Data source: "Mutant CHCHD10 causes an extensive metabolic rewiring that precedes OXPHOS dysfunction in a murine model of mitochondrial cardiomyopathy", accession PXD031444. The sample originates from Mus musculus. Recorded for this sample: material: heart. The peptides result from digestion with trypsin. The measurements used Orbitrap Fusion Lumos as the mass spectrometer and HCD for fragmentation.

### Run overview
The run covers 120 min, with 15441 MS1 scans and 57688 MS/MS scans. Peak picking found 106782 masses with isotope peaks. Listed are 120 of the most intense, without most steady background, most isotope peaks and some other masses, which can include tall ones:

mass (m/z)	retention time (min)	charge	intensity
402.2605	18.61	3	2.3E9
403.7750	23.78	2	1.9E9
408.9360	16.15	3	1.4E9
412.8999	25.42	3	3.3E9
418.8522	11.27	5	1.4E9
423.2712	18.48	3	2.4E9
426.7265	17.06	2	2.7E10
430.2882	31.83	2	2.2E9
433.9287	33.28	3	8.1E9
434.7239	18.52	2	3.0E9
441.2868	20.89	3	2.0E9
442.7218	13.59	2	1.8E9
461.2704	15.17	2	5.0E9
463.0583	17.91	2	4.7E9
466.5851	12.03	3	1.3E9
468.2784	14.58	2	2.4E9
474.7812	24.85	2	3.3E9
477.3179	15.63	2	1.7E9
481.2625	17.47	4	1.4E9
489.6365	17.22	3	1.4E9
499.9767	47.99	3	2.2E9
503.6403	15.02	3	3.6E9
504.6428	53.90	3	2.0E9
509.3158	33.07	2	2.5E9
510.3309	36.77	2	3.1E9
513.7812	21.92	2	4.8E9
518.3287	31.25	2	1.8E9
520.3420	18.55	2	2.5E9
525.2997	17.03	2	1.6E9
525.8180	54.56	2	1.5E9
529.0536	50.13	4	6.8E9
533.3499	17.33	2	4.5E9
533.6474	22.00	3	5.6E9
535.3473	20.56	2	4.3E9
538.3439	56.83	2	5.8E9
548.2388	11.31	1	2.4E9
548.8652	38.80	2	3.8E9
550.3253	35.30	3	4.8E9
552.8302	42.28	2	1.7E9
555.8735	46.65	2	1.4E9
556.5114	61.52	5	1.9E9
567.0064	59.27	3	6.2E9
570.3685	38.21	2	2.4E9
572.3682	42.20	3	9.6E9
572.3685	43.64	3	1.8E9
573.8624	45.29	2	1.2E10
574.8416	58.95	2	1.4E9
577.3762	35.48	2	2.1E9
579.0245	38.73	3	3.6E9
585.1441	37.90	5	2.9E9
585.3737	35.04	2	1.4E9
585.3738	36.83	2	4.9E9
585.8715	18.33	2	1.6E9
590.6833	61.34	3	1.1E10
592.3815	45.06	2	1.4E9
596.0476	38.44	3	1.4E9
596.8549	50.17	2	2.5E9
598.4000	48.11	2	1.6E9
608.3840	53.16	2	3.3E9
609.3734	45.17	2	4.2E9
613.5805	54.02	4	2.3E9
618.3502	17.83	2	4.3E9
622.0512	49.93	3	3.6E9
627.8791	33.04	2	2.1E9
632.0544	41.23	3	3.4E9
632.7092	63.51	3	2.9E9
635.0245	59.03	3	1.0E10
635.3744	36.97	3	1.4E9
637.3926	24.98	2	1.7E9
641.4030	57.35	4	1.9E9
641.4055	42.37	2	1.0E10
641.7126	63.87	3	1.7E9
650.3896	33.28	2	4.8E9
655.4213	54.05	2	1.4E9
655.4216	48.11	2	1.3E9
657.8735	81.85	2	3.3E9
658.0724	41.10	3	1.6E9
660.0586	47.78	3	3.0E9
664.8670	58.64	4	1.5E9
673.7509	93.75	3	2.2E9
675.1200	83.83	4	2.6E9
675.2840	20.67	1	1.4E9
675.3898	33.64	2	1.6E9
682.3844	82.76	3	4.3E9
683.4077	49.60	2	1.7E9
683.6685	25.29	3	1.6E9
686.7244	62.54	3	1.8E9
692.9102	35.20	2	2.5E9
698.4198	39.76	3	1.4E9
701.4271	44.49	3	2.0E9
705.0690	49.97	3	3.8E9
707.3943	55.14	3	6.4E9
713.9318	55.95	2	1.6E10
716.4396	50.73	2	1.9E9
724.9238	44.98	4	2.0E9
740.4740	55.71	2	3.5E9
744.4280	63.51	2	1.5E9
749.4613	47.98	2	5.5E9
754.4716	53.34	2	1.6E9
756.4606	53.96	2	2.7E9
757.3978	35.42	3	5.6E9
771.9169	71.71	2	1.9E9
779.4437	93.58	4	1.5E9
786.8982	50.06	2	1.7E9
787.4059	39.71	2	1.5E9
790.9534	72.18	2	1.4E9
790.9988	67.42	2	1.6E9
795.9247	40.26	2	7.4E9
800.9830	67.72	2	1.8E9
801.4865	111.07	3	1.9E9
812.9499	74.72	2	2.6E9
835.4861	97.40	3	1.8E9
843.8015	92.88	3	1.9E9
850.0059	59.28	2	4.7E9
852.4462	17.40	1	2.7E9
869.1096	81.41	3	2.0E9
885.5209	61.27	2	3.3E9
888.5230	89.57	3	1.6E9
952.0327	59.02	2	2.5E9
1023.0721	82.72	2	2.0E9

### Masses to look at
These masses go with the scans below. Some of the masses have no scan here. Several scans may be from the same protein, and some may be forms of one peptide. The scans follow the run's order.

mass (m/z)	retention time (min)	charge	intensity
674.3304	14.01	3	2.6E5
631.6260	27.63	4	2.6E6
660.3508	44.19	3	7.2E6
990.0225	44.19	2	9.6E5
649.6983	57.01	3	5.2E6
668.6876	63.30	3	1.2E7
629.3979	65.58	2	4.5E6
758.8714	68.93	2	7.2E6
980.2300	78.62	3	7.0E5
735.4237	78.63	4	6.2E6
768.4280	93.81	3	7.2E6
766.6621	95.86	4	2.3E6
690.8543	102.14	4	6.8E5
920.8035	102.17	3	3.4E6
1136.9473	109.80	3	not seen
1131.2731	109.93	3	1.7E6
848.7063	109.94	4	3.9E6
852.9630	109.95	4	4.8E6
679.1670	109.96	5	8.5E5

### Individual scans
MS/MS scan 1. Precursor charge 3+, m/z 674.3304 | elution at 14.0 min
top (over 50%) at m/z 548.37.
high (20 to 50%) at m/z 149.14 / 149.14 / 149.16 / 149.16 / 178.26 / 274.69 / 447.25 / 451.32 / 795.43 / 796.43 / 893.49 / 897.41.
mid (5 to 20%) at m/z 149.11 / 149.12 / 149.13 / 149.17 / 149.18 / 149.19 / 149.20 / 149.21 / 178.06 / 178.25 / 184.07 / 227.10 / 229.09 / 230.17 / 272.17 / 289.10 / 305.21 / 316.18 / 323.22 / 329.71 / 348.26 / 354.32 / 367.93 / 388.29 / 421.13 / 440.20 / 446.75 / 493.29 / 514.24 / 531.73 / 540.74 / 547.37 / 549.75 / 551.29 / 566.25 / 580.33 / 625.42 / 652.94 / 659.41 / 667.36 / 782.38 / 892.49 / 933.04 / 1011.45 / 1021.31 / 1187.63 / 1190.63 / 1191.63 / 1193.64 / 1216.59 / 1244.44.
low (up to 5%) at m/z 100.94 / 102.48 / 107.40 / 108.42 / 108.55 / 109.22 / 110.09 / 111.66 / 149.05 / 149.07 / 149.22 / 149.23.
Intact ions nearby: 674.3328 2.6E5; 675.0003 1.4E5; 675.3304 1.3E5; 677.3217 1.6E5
Rank 1: [TMTpro]-STSSDDNSSC[Carbamidomethyl]QPK[TMTpro] - 99%
Source protein: Transcobalamin-2 (Tcn2, O88968)
Ion assignments: 548.37 is y2, 274.69 is y2 2+, 451.32 is y1, 897.41 is b6, 782.38 is b5, 580.33 is b3, 1011.45 is b7, 659.41 is y3-NH3, 667.36 is b4, 493.29 is b2, 305.21 is cleaved tag

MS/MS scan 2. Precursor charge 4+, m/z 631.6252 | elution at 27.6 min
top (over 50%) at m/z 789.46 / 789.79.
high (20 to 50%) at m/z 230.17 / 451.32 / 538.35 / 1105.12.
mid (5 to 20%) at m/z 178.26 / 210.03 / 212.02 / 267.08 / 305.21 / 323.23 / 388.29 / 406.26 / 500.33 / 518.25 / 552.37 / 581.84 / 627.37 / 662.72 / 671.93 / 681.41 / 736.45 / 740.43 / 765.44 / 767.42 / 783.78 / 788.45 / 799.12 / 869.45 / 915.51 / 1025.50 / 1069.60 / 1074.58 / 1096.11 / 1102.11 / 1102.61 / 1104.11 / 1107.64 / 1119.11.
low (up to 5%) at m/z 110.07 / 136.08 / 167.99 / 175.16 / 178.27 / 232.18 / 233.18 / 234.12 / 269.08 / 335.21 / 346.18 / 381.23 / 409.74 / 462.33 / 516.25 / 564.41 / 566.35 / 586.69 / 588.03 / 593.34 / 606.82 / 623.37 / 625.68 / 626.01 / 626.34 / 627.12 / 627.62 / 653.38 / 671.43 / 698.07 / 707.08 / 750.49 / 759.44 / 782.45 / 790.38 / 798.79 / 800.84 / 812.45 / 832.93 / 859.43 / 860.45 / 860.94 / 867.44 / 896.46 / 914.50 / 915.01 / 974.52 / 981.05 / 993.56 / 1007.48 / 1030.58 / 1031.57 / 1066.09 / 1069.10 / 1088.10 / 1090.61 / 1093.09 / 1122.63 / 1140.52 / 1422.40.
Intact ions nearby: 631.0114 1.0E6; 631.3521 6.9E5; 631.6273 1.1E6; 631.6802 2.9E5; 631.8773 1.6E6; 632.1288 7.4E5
Rank 1: [TMTpro]-TLK[TMTpro]K[TMTpro]DEENDSK[TMTpro] - 90%
Source protein: Cytoplasmic dynein 1 intermediate chain 2 (Dync1i2, O88487)
Ion assignments: 451.32 is y1, 538.35 is y2, 305.21 is cleaved tag, 1025.50 is y6, 500.33 is b5 3+, 767.42 is y4, 662.72 is b9 3+, 627.37 is precursor-NH3 4+, 406.26 is b1, 896.46 is y5, 993.56 is b9 2+, 1140.52 is y7, 653.38 is y3, 627.62 is precursor-NH3 4+ isotope, 1007.48 is y6-H2O, 627.12 is precursor-H2O 4+

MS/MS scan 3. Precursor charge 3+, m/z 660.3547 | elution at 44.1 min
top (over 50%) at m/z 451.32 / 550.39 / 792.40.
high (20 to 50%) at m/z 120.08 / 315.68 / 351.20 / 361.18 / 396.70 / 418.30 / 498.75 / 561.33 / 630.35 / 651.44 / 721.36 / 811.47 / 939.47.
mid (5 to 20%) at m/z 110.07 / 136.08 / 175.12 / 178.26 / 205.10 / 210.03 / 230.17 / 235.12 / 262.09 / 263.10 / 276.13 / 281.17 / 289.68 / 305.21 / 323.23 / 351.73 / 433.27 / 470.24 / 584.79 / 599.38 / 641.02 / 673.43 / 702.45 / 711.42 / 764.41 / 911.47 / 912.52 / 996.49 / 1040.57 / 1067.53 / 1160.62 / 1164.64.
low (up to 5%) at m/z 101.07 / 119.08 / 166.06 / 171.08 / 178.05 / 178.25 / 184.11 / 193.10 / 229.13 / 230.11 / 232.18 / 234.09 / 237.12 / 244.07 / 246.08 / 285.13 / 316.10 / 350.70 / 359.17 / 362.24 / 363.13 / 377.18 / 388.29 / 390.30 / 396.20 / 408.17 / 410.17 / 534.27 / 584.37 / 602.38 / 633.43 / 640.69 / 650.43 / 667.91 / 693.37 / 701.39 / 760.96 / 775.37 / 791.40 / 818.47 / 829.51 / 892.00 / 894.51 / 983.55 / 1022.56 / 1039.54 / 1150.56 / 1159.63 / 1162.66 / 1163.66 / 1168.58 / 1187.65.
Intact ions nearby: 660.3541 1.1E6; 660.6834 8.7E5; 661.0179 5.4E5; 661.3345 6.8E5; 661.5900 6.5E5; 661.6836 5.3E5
Rank 1: [TMTpro]-GAQC[Carbamidomethyl]AFGATC[Carbamidomethyl]TVK[TMTpro] - 90%
Source protein: Agrin (Agrn, A2ASQ1)
Ion assignments: 451.32 is y1, 792.40 is b5, 550.39 is y2, 651.44 is y3, 120.08 is imm(F), 561.33 is b3, 811.47 is y4, 721.36 is b4, 939.47 is b6, 912.52 is y5, 996.49 is b7, 433.27 is b2, 1067.53 is b8, 305.21 is cleaved tag, 911.47 is a6, 1040.57 is y7, 262.09 is internal TC[Carbamidomethyl], 764.41 is a5, 205.10 is internal FG, 276.13 is internal AFG, 230.11 is internal GAT, 693.37 is a4, 1022.56 is y7-H2O, 1168.58 is b9, 362.24 is b1, 1150.56 is b9-H2O, 633.43 is y3-H2O, 234.09 is internal TC[Carbamidomethyl]-CO, 244.07 is internal TC[Carbamidomethyl]-H2O, 775.37 is b5-NH3, 101.07 is imm(Q), 1039.54 is a8, 363.13 is internal TC[Carbamidomethyl]T, 983.55 is y6, 894.51 is y5-H2O, 1187.65 is y8, 377.18 is internal FGAT

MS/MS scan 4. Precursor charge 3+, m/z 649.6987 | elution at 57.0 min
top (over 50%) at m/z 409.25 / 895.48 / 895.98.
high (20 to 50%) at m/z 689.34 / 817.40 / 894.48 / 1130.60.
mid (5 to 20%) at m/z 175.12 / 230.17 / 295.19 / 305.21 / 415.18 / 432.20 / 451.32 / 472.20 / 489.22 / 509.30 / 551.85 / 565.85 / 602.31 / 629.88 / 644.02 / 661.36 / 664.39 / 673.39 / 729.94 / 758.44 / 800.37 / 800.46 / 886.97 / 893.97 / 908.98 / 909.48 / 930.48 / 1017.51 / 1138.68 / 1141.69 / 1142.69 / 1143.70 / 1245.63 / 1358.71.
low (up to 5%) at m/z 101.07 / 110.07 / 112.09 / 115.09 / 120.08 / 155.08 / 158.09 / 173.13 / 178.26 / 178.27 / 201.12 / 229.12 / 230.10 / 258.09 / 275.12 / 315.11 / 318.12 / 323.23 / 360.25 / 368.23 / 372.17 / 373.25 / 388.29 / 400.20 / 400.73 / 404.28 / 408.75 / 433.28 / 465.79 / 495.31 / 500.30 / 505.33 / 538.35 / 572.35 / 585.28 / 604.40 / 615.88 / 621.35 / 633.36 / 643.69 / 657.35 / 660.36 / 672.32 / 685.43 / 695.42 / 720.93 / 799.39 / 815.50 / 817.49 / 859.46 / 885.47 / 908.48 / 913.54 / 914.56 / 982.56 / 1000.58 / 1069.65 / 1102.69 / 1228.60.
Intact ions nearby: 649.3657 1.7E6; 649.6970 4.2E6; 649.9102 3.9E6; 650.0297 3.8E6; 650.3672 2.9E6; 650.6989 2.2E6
Rank 1: [TMTpro]-QRLDISIQSLGPC[Carbamidomethyl]R - 99%
Source protein: Agrin (Agrn, A2ASQ1)
Ion assignments: 409.25 is b4 2+, 1130.60 is y10, 689.34 is y6, 817.40 is y7, 673.39 is b9 2+, 629.88 is b8 2+, 175.12 is y1, 472.20 is y4-NH3, 489.22 is y4, 1017.51 is y9, 415.18 is y3-NH3, 509.30 is b6 2+, 758.44 is b11 2+, 800.46 is b4-NH3, 602.31 is y5, 644.02 is precursor-NH3 3+, 664.39 is b9-H2O 2+, 930.48 is y8, 1245.63 is y11, 1358.71 is y12, 565.85 is b7 2+, 305.21 is cleaved tag, 432.20 is y3, 800.37 is y7-NH3, 729.94 is b10 2+, 295.19 is b2 2+, 572.35 is b2-NH3, 643.69 is precursor-H2O 3+, 1000.58 is b6-NH3, 315.11 is internal GPC[Carbamidomethyl], 465.79 is b5 2+, 101.07 is imm(Q), 433.28 is b1, 500.30 is b6-H2O 2+, 720.93 is b10-H2O 2+, 173.13 is internal IS-CO, 913.54 is b5-NH3, 112.09 is imm(R-NH3), 685.43 is b3-NH3, 817.49 is b4, 318.12 is y2-NH3, 155.08 is internal GP, 258.09 is internal PC[Carbamidomethyl], 1228.60 is y11-NH3, 201.12 is internal IS, 585.28 is y5-NH3, 799.39 is y7-H2O, 400.20 is y7-H2O 2+, 400.73 is b4-NH3 2+, 230.10 is internal PC[Carbamidomethyl]-CO, 672.32 is y6-NH3, 158.09 is y1-NH3, 229.12 is internal LD
Probable second peptide in the scan: [TMTpro]-VTVPNVPIR (2+, m/z 649.91): 505.33 is b2, 604.40 is b3, 695.42 is y6, 815.50 is b5, 914.56 is b6

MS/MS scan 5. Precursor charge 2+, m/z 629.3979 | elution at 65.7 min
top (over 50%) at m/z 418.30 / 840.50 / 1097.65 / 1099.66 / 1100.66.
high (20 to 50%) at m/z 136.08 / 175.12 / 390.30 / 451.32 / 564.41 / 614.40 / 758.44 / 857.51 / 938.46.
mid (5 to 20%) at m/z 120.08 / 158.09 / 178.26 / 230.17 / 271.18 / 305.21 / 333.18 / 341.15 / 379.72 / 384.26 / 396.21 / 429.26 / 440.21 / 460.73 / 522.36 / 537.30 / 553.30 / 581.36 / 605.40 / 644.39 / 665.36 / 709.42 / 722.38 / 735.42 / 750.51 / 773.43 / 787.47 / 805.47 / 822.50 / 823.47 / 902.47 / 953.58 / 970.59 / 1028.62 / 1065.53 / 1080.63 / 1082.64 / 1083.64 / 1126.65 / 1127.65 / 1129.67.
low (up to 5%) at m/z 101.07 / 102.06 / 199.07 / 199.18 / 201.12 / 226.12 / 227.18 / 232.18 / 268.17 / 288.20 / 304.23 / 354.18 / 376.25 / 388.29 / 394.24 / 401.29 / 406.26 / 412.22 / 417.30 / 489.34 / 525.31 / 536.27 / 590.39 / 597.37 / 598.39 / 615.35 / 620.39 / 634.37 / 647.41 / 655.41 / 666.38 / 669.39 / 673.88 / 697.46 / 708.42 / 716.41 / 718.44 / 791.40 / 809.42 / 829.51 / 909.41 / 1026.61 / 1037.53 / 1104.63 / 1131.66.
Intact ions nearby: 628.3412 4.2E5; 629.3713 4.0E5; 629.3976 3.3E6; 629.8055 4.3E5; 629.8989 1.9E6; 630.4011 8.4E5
Rank 1: [TMTpro]-LPENVLLR - 99%
Source protein: Geranylgeranyl transferase type-2 subunit alpha (Rabggta, Q9JHK4)
Ion assignments: 840.50 is y7, 418.30 is b1, 175.12 is y1, 758.44 is b4, 390.30 is a1, 614.40 is y5, 857.51 is b5, 305.21 is cleaved tag, 970.59 is b6, 440.21 is internal PENV, 341.15 is internal PEN, 644.39 is b3, 553.30 is internal PENVL, 823.47 is y7-NH3, 271.18 is y2-NH3, 158.09 is y1-NH3, 384.26 is y3-NH3, 666.38 is internal PENVLL, 401.29 is y3, 102.06 is imm(E), 597.37 is y5-NH3, 829.51 is a5, 620.39 is precursor-H2O 2+, 288.20 is y2

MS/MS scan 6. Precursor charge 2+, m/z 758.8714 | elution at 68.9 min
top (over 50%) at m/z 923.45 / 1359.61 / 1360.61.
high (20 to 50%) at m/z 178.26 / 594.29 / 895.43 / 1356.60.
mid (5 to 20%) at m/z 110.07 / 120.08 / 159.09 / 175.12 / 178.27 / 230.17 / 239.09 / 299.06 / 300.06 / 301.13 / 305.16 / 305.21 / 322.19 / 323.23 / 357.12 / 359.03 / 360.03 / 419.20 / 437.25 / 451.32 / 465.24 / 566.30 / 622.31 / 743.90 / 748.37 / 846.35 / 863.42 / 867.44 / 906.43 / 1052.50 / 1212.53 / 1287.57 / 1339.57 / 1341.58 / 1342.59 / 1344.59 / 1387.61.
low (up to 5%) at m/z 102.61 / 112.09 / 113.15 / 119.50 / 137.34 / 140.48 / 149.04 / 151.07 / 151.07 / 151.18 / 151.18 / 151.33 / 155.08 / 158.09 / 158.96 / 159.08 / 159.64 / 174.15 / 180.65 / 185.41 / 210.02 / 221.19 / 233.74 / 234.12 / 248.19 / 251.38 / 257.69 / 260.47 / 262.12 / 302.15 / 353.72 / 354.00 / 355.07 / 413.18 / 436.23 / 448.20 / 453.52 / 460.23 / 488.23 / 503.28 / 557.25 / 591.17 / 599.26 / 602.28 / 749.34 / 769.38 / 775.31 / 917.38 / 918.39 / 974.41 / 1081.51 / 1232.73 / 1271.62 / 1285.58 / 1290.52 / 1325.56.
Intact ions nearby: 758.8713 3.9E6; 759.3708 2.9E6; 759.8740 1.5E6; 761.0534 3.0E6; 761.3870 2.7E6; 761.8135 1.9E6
Rank 1: [TMTpro]-C[Carbamidomethyl]EPGFWNFR - 99%
Source protein: Agrin (Agrn, A2ASQ1)
Ion assignments: 923.45 is y7, 594.29 is b2, 895.43 is b5, 465.24 is b1, 175.12 is y1, 120.08 is imm(F), 159.09 is imm(W), 906.43 is y7-NH3, 1052.50 is y8, 748.37 is b4, 566.30 is a2, 305.21 is cleaved tag, 867.44 is a5, 622.31 is y4, 419.20 is y3-NH3, 437.25 is a1, 322.19 is y2, 305.16 is y2-NH3, 436.23 is y3, 302.15 is internal PGF, 488.23 is internal PGFW, 602.28 is internal PGFWN, 158.09 is y1-NH3, 749.34 is internal PGFWNF, 769.38 is y5, 1081.51 is b6, 448.20 is internal FWN, 112.09 is imm(R-NH3)

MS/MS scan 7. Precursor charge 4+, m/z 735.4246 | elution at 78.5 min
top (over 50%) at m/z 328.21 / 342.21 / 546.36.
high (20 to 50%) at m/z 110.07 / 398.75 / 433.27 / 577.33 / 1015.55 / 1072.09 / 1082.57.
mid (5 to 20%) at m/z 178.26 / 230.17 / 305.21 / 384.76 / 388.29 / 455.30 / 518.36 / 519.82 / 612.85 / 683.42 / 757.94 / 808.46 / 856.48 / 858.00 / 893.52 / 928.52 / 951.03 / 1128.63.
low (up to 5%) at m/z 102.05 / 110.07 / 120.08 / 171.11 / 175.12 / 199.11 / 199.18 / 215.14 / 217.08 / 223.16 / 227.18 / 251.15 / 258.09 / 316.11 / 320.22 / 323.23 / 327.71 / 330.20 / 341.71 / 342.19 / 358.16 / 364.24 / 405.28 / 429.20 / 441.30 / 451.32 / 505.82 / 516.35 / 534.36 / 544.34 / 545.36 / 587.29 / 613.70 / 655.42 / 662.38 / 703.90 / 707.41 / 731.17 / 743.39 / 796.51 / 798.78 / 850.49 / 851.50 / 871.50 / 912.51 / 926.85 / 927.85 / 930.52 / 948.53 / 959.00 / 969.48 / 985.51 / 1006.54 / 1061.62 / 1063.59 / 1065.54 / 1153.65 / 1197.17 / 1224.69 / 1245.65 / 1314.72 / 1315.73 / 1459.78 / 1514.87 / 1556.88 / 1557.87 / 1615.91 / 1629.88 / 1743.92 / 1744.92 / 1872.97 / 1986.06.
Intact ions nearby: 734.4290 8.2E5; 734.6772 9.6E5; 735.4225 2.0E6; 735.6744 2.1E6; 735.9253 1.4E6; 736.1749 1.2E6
Rank 1: [TMTpro]-QLHLLEDAVTK[TMTpro]PELRPC[Carbamidomethyl]PTL - 99%
Source protein: Agrin (Agrn, A2ASQ1)
Ion assignments: 342.21 is b3 2+, 546.36 is b2, 398.75 is b4 2+, 1082.57 is y9, 110.07 is imm(H), 1072.09 is y16 2+, 577.33 is b7 2+, 1015.55 is y15 2+, 433.27 is b1, 683.42 is b3, 893.52 is y13 2+, 808.46 is y11 2+, 951.03 is y14 2+, 612.85 is b8 2+, 455.30 is b5 2+, 519.82 is b6 2+, 858.00 is y12 2+, 856.48 is y7, 305.21 is cleaved tag, 1128.63 is y17 2+, 757.94 is y10 2+, 518.36 is a2, 796.51 is b4, 1006.54 is y15-H2O 2+, 330.20 is y3, 655.42 is a3, 199.18 is internal LL-CO, 587.29 is y5, 703.90 is b10-H2O 2+, 251.15 is internal LH, 534.36 is internal TK[TMTpro], 1063.59 is y16-NH3 2+, 223.16 is internal LH-CO, 258.09 is internal PC[Carbamidomethyl], 1615.91 is y11, 1514.87 is y10, 662.38 is b9 2+, 985.51 is y8, 1224.69 is b8, 429.20 is internal LEDA, 405.28 is a1, 743.39 is y6, 358.16 is internal LED, 316.11 is internal EDA, 516.35 is internal TK[TMTpro]-H2O, 364.24 is internal LHL, 227.18 is internal LL, 1153.65 is b7, 1065.54 is y9-NH3, 215.14 is y2-H2O, 102.05 is imm(E), 1197.17 is y18 2+, 171.11 is internal AV, 199.11 is internal PT

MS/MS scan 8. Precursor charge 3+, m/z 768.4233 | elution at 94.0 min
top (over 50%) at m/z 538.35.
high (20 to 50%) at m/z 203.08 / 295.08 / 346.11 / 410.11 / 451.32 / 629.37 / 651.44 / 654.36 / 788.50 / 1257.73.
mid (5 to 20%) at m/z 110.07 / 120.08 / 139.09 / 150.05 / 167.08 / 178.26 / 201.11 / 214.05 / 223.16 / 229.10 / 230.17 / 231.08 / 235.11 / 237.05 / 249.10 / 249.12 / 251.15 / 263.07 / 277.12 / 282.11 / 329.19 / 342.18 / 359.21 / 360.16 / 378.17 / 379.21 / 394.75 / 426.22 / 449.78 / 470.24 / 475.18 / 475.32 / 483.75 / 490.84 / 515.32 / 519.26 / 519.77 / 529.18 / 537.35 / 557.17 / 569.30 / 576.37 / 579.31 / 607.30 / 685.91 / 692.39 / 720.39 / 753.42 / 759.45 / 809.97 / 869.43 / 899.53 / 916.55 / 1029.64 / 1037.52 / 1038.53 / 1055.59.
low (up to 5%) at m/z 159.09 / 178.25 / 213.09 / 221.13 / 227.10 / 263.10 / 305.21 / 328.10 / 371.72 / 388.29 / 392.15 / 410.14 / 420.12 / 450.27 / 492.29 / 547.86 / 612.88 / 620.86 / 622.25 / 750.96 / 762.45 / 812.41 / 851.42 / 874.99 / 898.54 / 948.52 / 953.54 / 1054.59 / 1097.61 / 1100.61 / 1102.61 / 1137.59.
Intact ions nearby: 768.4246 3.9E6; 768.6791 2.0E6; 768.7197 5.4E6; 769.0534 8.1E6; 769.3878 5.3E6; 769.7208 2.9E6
Rank 1: [TMTpro]-FDTGSGPAVLTSLVPVEPGR - 90%
Source protein: Agrin (Agrn, A2ASQ1)
Ion assignments: 654.36 is y6, 120.08 is imm(F), 869.43 is b6, 329.19 is y3, 753.42 is y7, 1038.53 is b8 isotope, 1037.52 is b8, 305.21 is cleaved tag, 1054.59 is y10, 953.54 is y9, 851.42 is b6-H2O, 812.41 is b5

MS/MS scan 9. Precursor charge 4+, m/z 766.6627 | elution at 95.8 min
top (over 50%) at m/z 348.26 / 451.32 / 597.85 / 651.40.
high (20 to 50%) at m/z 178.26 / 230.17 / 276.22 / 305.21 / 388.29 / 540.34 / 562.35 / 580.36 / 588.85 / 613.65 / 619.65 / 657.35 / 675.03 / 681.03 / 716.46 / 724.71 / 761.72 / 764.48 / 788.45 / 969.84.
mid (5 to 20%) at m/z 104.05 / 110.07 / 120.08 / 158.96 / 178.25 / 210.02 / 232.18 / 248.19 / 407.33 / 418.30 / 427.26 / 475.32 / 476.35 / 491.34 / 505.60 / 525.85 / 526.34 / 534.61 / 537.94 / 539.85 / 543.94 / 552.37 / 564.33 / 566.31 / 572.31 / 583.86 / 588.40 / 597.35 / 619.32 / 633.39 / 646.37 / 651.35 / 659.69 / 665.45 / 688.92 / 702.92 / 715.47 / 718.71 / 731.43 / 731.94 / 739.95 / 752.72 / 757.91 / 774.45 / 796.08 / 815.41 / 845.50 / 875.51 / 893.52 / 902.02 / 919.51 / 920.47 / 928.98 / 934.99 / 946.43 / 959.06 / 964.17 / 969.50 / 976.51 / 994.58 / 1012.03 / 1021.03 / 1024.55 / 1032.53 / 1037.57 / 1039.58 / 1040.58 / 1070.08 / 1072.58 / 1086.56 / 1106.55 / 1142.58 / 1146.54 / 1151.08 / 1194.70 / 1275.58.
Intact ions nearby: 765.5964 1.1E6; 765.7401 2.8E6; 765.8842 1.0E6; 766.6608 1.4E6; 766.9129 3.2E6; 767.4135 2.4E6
Rank 1: [TMTpro]-AVIQHFQEK[TMTpro]VESLEQEAANER - 90%
Source protein: Amyloid-beta precursor protein (App, P12023)
Ion assignments: 348.26 is a1, 305.21 is cleaved tag, 716.46 is b4, 110.07 is imm(H), 427.26 is b5 2+, 1032.53 is y15 2+, 475.32 is b2, 588.40 is b3, 120.08 is imm(F), 1146.54 is y10, 845.50 is b9 2+, 1275.58 is y11, 946.43 is y8

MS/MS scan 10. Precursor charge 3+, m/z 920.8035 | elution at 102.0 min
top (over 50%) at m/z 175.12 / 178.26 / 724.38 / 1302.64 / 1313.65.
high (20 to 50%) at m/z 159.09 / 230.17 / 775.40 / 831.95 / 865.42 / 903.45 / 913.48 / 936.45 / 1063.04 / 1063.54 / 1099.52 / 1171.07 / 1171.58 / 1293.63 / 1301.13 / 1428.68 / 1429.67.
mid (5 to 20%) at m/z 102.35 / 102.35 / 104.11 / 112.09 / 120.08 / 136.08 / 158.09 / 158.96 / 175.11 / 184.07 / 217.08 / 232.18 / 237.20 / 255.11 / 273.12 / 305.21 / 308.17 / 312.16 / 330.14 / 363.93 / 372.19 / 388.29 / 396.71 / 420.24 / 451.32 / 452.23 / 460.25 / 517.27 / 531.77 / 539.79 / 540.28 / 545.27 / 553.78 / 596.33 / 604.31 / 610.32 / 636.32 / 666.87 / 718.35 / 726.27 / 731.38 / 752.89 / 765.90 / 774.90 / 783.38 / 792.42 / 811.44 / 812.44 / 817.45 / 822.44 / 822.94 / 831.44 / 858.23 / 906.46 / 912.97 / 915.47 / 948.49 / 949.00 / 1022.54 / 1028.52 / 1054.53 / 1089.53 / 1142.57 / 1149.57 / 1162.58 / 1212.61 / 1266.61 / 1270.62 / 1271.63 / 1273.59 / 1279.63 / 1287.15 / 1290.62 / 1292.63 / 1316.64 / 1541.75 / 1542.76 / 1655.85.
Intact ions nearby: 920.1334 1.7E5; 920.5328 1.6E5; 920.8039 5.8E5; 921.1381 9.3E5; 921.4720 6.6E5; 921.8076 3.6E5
Rank 1: [TMTpro]-DTDRQWLIDTLYAFNSGAVDR - 99%
Source protein: 26S proteasome non-ATPase regulatory subunit 13 (Psmd13, Q9WVJ2)
Ion assignments: 175.12 is y1, 724.38 is b9 2+, 1313.65 is y12, 1171.58 is y20 2+ isotope, 1099.52 is y10, 936.45 is y9, 1063.54 is y18 2+ isotope, 831.95 is b11 2+ isotope, 1293.63 is b20 2+, 903.45 is b5-NH3, 159.09 is imm(W), 913.48 is b12 2+ isotope, 865.42 is y8, 1063.04 is y18 2+, 1429.67 is y13 isotope, 1171.07 is y20 2+, 1428.68 is y13, 949.00 is b13 2+ isotope, 420.24 is b1, 610.32 is b7 2+, 831.44 is b11 2+, 136.08 is imm(Y), 666.87 is b8 2+, 774.90 is b10 2+, 120.08 is imm(F), 636.32 is b3, 912.97 is b12 2+, 948.49 is b13 2+, 604.31 is y6, 517.27 is y5, 553.78 is b6 2+, 396.71 is b4 2+, 158.09 is y1-NH3, 718.35 is y7, 273.12 is y2-NH3, 765.90 is b10-H2O 2+, 1089.53 is b6-NH3, 822.94 is b11-NH3 2+, 112.09 is imm(R-NH3), 452.23 is b5-NH3 2+, 545.27 is b6-NH3 2+, 305.21 is cleaved tag, 1054.53 is y18-NH3 2+, 822.44 is b11-H2O 2+, 372.19 is y3-NH3, 460.25 is y4, 1212.61 is y11, 1162.58 is y20-NH3 2+, 217.08 is internal TD, 1541.75 is y14, 1142.57 is b17-NH3 2+, 792.42 is b4, 330.14 is internal NSGA

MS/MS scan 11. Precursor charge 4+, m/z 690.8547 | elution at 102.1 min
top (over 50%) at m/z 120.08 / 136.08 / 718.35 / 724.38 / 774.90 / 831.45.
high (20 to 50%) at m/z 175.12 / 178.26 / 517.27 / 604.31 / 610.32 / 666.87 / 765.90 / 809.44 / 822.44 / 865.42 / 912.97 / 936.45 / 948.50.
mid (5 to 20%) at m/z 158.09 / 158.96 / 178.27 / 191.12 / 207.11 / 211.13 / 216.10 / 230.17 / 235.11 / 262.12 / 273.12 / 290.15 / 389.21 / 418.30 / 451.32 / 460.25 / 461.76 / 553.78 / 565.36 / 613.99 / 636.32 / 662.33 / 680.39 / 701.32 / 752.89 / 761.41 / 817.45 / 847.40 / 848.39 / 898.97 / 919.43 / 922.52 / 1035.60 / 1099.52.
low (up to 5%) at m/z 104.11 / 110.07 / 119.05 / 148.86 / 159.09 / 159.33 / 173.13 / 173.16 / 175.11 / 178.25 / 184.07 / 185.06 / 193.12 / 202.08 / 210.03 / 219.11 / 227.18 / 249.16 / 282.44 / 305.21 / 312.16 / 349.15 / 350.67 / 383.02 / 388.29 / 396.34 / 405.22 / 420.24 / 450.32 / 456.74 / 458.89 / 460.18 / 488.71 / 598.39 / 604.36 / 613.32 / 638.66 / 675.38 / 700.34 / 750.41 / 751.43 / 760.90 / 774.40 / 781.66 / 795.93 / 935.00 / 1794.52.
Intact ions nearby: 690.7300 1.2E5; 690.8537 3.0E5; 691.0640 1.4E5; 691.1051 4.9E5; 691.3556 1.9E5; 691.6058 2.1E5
Same neutral mass as scan 10, at another charge and at about the same time. The peaks in common include scan 10's y1, y4, y5, y6, y7, y8, y9 and y10.
Rank 1: [TMTpro]-DTDRQWLIDTLYAFNSGAVDR - 99%
Source protein: 26S proteasome non-ATPase regulatory subunit 13 (Psmd13, Q9WVJ2)
Ion assignments: 774.90 is b10 2+, 724.38 is b9 2+, 136.08 is imm(Y), 831.45 is b11 2+, 120.08 is imm(F), 718.35 is y7, 765.90 is b10-H2O 2+, 865.42 is y8, 517.27 is y5, 604.31 is y6, 610.32 is b7 2+, 175.12 is y1, 912.97 is b12 2+, 822.44 is b11-H2O 2+, 666.87 is b8 2+, 948.50 is b13 2+, 936.45 is y9, 848.39 is y8-NH3, 701.32 is y7-NH3, 1099.52 is y10, 553.78 is b6 2+, 919.43 is y9-NH3, 207.11 is internal YA-CO, 460.25 is y4, 636.32 is b3, 191.12 is internal AF-CO, 158.09 is y1-NH3, 290.15 is y2, 262.12 is internal FN, 235.11 is internal YA, 273.12 is y2-NH3, 389.21 is y3, 847.40 is y8-H2O, 216.10 is internal SGA, 700.34 is y7-H2O, 774.40 is b4-H2O, 420.24 is b1, 159.09 is imm(W), 202.08 is internal NS, 305.21 is cleaved tag, 219.11 is internal AF, 349.15 is internal FNS, 350.67 is y7-H2O 2+, 184.07 is internal NS-H2O, 227.18 is internal LI

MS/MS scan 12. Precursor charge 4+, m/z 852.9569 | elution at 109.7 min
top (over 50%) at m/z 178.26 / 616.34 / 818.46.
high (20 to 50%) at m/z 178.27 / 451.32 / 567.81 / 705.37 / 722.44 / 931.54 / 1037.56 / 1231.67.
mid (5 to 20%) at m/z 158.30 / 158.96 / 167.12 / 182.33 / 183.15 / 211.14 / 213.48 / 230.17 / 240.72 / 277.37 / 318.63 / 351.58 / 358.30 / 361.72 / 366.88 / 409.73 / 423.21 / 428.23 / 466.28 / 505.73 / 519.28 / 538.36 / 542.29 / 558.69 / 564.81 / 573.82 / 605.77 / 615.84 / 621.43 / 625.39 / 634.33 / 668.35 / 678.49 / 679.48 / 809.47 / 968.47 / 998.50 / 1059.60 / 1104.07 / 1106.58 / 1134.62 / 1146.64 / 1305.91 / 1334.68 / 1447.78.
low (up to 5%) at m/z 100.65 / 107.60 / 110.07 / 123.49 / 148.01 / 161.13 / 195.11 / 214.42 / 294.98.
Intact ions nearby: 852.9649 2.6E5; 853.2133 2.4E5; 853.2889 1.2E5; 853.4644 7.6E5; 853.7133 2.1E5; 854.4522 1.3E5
Rank 1: [TMTpro]-EAEALLQSMGLTTDSP[Oxidation]IVPPPMSPSSK[TMTpro] with an M+1 precursor - 70%; or [TMTpro]-EAEALLQSM[Oxidation]GLTTDSPIVPPPMSPSSK[TMTpro] with an M+1 precursor - 30%
Same sequence; the site is what is uncertain.
Source protein: Cytoplasmic dynein 1 intermediate chain 2 (Dync1i2, O88487)
Ion assignments (first sequence): 616.34 is y9 2+, 818.46 is b5, 567.81 is y8 2+, 931.54 is b6, 451.32 is y1, 722.44 is y4, 705.37 is b4, 1231.67 is y9, 1037.56 is y7, 1134.62 is y8, 519.28 is y7 2+, 1059.60 is b7, 634.33 is b3, 809.47 is y5, 1334.68 is b10, 1146.64 is b8, 625.39 is y3, 423.21 is internal PPPM, 1447.78 is b11, 538.36 is y2, 167.12 is internal PP-CO, 361.72 is y4 2+, 195.11 is internal PP

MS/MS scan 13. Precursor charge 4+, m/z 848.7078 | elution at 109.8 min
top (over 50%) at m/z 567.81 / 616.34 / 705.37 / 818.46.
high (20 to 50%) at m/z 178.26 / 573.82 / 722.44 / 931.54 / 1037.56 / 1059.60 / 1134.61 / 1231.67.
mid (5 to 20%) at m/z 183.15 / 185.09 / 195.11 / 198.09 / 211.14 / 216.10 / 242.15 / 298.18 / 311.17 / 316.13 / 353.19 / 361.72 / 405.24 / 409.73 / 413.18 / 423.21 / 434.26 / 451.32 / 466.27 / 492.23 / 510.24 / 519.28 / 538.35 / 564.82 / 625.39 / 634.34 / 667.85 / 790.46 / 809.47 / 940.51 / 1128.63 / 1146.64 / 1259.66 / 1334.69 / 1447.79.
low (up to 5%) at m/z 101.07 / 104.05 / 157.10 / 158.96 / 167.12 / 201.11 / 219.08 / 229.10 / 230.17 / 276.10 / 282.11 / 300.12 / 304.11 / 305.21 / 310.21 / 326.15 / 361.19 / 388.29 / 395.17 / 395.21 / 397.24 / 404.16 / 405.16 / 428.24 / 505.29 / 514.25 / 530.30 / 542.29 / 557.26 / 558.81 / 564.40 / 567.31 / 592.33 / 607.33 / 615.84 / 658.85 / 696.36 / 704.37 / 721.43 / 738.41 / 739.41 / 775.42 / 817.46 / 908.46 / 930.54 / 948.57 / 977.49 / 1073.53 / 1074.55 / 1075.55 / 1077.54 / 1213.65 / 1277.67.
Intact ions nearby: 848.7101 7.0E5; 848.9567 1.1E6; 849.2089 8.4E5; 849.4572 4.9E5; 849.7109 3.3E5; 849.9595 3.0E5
Rank 1: [TMTpro]-EAEALLQSMGLTTDSPIVPPPMSPSSK[TMTpro] - 99%
Source protein: Cytoplasmic dynein 1 intermediate chain 2 (Dync1i2, O88487)
Ion assignments: 616.34 is y9 2+, 818.46 is b5, 567.81 is y8 2+, 705.37 is b4, 722.44 is y4, 931.54 is b6, 1231.67 is y9, 1037.56 is y7, 1134.61 is y8, 1059.60 is b7, 634.34 is b3, 809.47 is y5, 451.32 is y1, 211.14 is internal PI, 361.72 is y4 2+, 538.35 is y2, 510.24 is internal PPPMS, 183.15 is internal PI-CO, 625.39 is y3, 1334.69 is b10, 519.28 is y7 2+, 1146.64 is b8, 185.09 is internal SP, 434.26 is b1, 316.13 is internal PMS, 298.18 is internal SPI, 195.11 is internal PP, 198.09 is internal QS-H2O, 423.21 is internal PPPM, 1447.79 is b11, 1128.63 is b8-H2O, 405.24 is y5 2+, 940.51 is y6, 790.46 is a5, 242.15 is internal LQ, 216.10 is internal QS, 1259.66 is b9-H2O, 229.10 is internal PM, 310.21 is internal PIV, 157.10 is internal SP-CO, 300.12 is internal DSP, 326.15 is internal PPM, 1213.65 is y9-H2O, 276.10 is internal SMG, 558.81 is y8-H2O 2+, 305.21 is cleaved tag, 505.29 is b2, 167.12 is internal PP-CO, 1277.67 is b9, 282.11 is internal DSP-H2O, 201.11 is internal PM-CO, 405.16 is internal TTDS, 404.16 is internal QSMG, 397.24 is internal SPIV, 104.05 is imm(M), 607.33 is y9-H2O 2+, 219.08 is internal SM, 101.07 is imm(Q), 304.11 is internal TDS

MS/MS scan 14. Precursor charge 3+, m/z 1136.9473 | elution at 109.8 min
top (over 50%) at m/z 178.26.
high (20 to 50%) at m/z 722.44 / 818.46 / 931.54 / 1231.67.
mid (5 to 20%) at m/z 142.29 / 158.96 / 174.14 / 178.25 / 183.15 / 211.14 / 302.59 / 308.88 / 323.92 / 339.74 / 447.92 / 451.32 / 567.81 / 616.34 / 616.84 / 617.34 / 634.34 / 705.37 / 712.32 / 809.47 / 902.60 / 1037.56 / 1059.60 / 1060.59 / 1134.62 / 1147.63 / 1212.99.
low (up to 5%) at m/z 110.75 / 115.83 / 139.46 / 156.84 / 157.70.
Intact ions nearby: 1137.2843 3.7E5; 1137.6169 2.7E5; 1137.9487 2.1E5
Rank 1: [TMTpro]-EAEALLQSM[Oxidation]GLTTDSPIVPPPMSPSSK[TMTpro] with an M+1 precursor - 80%; or [TMTpro]-EAEALLQSMGLTTDSP[Oxidation]IVPPPMSPSSK[TMTpro] with an M+1 precursor - 5%
Same sequence; the site is what is uncertain.
Source protein: Cytoplasmic dynein 1 intermediate chain 2 (Dync1i2, O88487)
Ion assignments (first sequence): 1231.67 is y9, 931.54 is b6, 818.46 is b5, 722.44 is y4, 567.81 is y8 2+, 1037.56 is y7, 1134.62 is y8, 617.34 is y9 2+ 2nd isotope, 616.84 is y9 2+ isotope, 705.37 is b4, 616.34 is y9 2+, 809.47 is y5, 1059.60 is b7, 183.15 is internal PI-CO, 634.34 is b3, 211.14 is internal PI, 451.32 is y1

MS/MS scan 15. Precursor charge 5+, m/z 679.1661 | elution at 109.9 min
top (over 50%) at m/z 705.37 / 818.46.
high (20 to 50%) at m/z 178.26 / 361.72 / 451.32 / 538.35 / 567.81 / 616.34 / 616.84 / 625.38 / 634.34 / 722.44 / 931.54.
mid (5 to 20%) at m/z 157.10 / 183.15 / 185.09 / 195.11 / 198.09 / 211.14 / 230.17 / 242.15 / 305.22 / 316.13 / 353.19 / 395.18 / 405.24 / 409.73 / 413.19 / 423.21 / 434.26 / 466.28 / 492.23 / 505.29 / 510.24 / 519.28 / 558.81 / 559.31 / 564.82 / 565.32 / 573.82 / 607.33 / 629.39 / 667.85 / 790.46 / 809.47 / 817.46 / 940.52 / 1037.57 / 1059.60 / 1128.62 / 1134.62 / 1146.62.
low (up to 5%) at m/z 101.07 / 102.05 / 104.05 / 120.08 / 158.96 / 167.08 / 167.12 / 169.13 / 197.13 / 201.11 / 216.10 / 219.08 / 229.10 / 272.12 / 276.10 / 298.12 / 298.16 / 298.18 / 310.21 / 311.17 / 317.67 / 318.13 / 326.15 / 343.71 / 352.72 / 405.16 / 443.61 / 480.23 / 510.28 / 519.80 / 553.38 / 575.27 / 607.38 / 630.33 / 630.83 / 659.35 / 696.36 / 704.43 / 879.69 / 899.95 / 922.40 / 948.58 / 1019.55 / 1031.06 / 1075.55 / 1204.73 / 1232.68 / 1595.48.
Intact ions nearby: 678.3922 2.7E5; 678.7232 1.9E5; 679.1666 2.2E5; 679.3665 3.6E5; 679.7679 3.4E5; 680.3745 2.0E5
The same neutral mass as scan 13, in a different charge state and at about the same time. Shared peaks include scan 13's y4 2+, y5, y5 2+, y7, y7 2+, y8, y8 2+ and y9 2+.
Rank 1: [TMTpro]-EAEALLQSMGLTTDSPIVPPPMSPSSK[TMTpro] - 99%
Source protein: Cytoplasmic dynein 1 intermediate chain 2 (Dync1i2, O88487)
Ion assignments: 818.46 is b5, 705.37 is b4, 616.84 is y9 2+ isotope, 567.81 is y8 2+, 616.34 is y9 2+, 538.35 is y2, 451.32 is y1, 722.44 is y4, 625.38 is y3, 931.54 is b6, 634.34 is b3, 361.72 is y4 2+, 510.24 is internal PPPMS, 809.47 is y5, 1037.57 is y7, 413.19 is internal PPMS, 211.14 is internal PI, 242.15 is internal LQ, 157.10 is internal SP-CO, 185.09 is internal SP, 183.15 is internal PI-CO, 1134.62 is y8, 607.33 is y9-H2O 2+, 198.09 is internal QS-H2O, 559.31 is y8-H2O 2+ isotope, 423.21 is internal PPPM, 405.24 is y5 2+, 790.46 is a5, 1059.60 is b7, 434.26 is b1, 558.81 is y8-H2O 2+, 505.29 is b2, 1128.62 is b8-H2O, 305.22 is cleaved tag, 519.28 is y7 2+, 1146.62 is b8, 195.11 is internal PP, 316.13 is internal PMS, 167.12 is internal PP-CO, 104.05 is imm(M), 101.07 is imm(Q), 704.43 is y4-H2O, 326.15 is internal PPM, 510.28 is y7-H2O 2+, 276.10 is internal SMG, 102.05 is imm(E), 167.08 is internal SP-H2O, 298.18 is internal SPI, 219.08 is internal SM, 216.10 is internal QS, 310.21 is internal PIV, 201.11 is internal PM-CO, 229.10 is internal PM, 197.13 is internal VP, 1019.55 is y7-H2O, 298.12 is internal PMS-H2O, 405.16 is internal TTDS, 169.13 is internal VP-CO, 352.72 is y4-H2O 2+, 318.13 is internal TTD, 272.12 is internal AEA

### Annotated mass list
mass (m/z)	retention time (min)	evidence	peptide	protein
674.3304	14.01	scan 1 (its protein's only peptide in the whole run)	[TMTpro]-STSSDDNSSC[Carbamidomethyl]QPK[TMTpro]	Tcn2 (rests on one peptide)
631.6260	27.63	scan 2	[TMTpro]-TLK[TMTpro]K[TMTpro]DEENDSK[TMTpro]	Dync1i2
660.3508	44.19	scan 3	[TMTpro]-GAQC[Carbamidomethyl]AFGATC[Carbamidomethyl]TVK[TMTpro]	Agrn
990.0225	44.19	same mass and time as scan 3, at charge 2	[TMTpro]-GAQC[Carbamidomethyl]AFGATC[Carbamidomethyl]TVK[TMTpro]	Agrn
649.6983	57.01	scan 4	[TMTpro]-QRLDISIQSLGPC[Carbamidomethyl]R	Agrn
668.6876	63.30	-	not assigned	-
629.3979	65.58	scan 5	[TMTpro]-LPENVLLR	Rabggta
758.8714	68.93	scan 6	[TMTpro]-C[Carbamidomethyl]EPGFWNFR	Agrn
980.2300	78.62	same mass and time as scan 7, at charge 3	[TMTpro]-QLHLLEDAVTK[TMTpro]PELRPC[Carbamidomethyl]PTL	Agrn
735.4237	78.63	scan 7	[TMTpro]-QLHLLEDAVTK[TMTpro]PELRPC[Carbamidomethyl]PTL	Agrn
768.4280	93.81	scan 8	[TMTpro]-FDTGSGPAVLTSLVPVEPGR	Agrn
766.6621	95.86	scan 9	[TMTpro]-AVIQHFQEK[TMTpro]VESLEQEAANER	App
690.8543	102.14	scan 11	[TMTpro]-DTDRQWLIDTLYAFNSGAVDR	Psmd13
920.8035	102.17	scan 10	[TMTpro]-DTDRQWLIDTLYAFNSGAVDR	Psmd13
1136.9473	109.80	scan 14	[TMTpro]-EAEALLQSM[Oxidation]GLTTDSPIVPPPMSPSSK[TMTpro] with an M+1 precursor (site uncertain)	Dync1i2
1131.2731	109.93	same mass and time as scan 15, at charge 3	[TMTpro]-EAEALLQSMGLTTDSPIVPPPMSPSSK[TMTpro]	Dync1i2
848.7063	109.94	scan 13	[TMTpro]-EAEALLQSMGLTTDSPIVPPPMSPSSK[TMTpro]	Dync1i2
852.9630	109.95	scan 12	[TMTpro]-EAEALLQSMGLTTDSP[Oxidation]IVPPPMSPSSK[TMTpro] with an M+1 precursor (site uncertain)	Dync1i2
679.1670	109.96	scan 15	[TMTpro]-EAEALLQSMGLTTDSPIVPPPMSPSSK[TMTpro]	Dync1i2

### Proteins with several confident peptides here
- Scans 2, 12, 13, 14 and 15: 2 peptides of Cytoplasmic dynein 1 intermediate chain 2 (Dync1i2, O88487). These scans cover residues 59-85 and 166-176 of its 612 residues.
- Scans 3, 4, 6, 7 and 8: 5 peptides of Agrin (Agrn, A2ASQ1). These scans cover residues 365-377, 721-729, 852-865, 1316-1335 and 1931-1950 of its 1950 residues.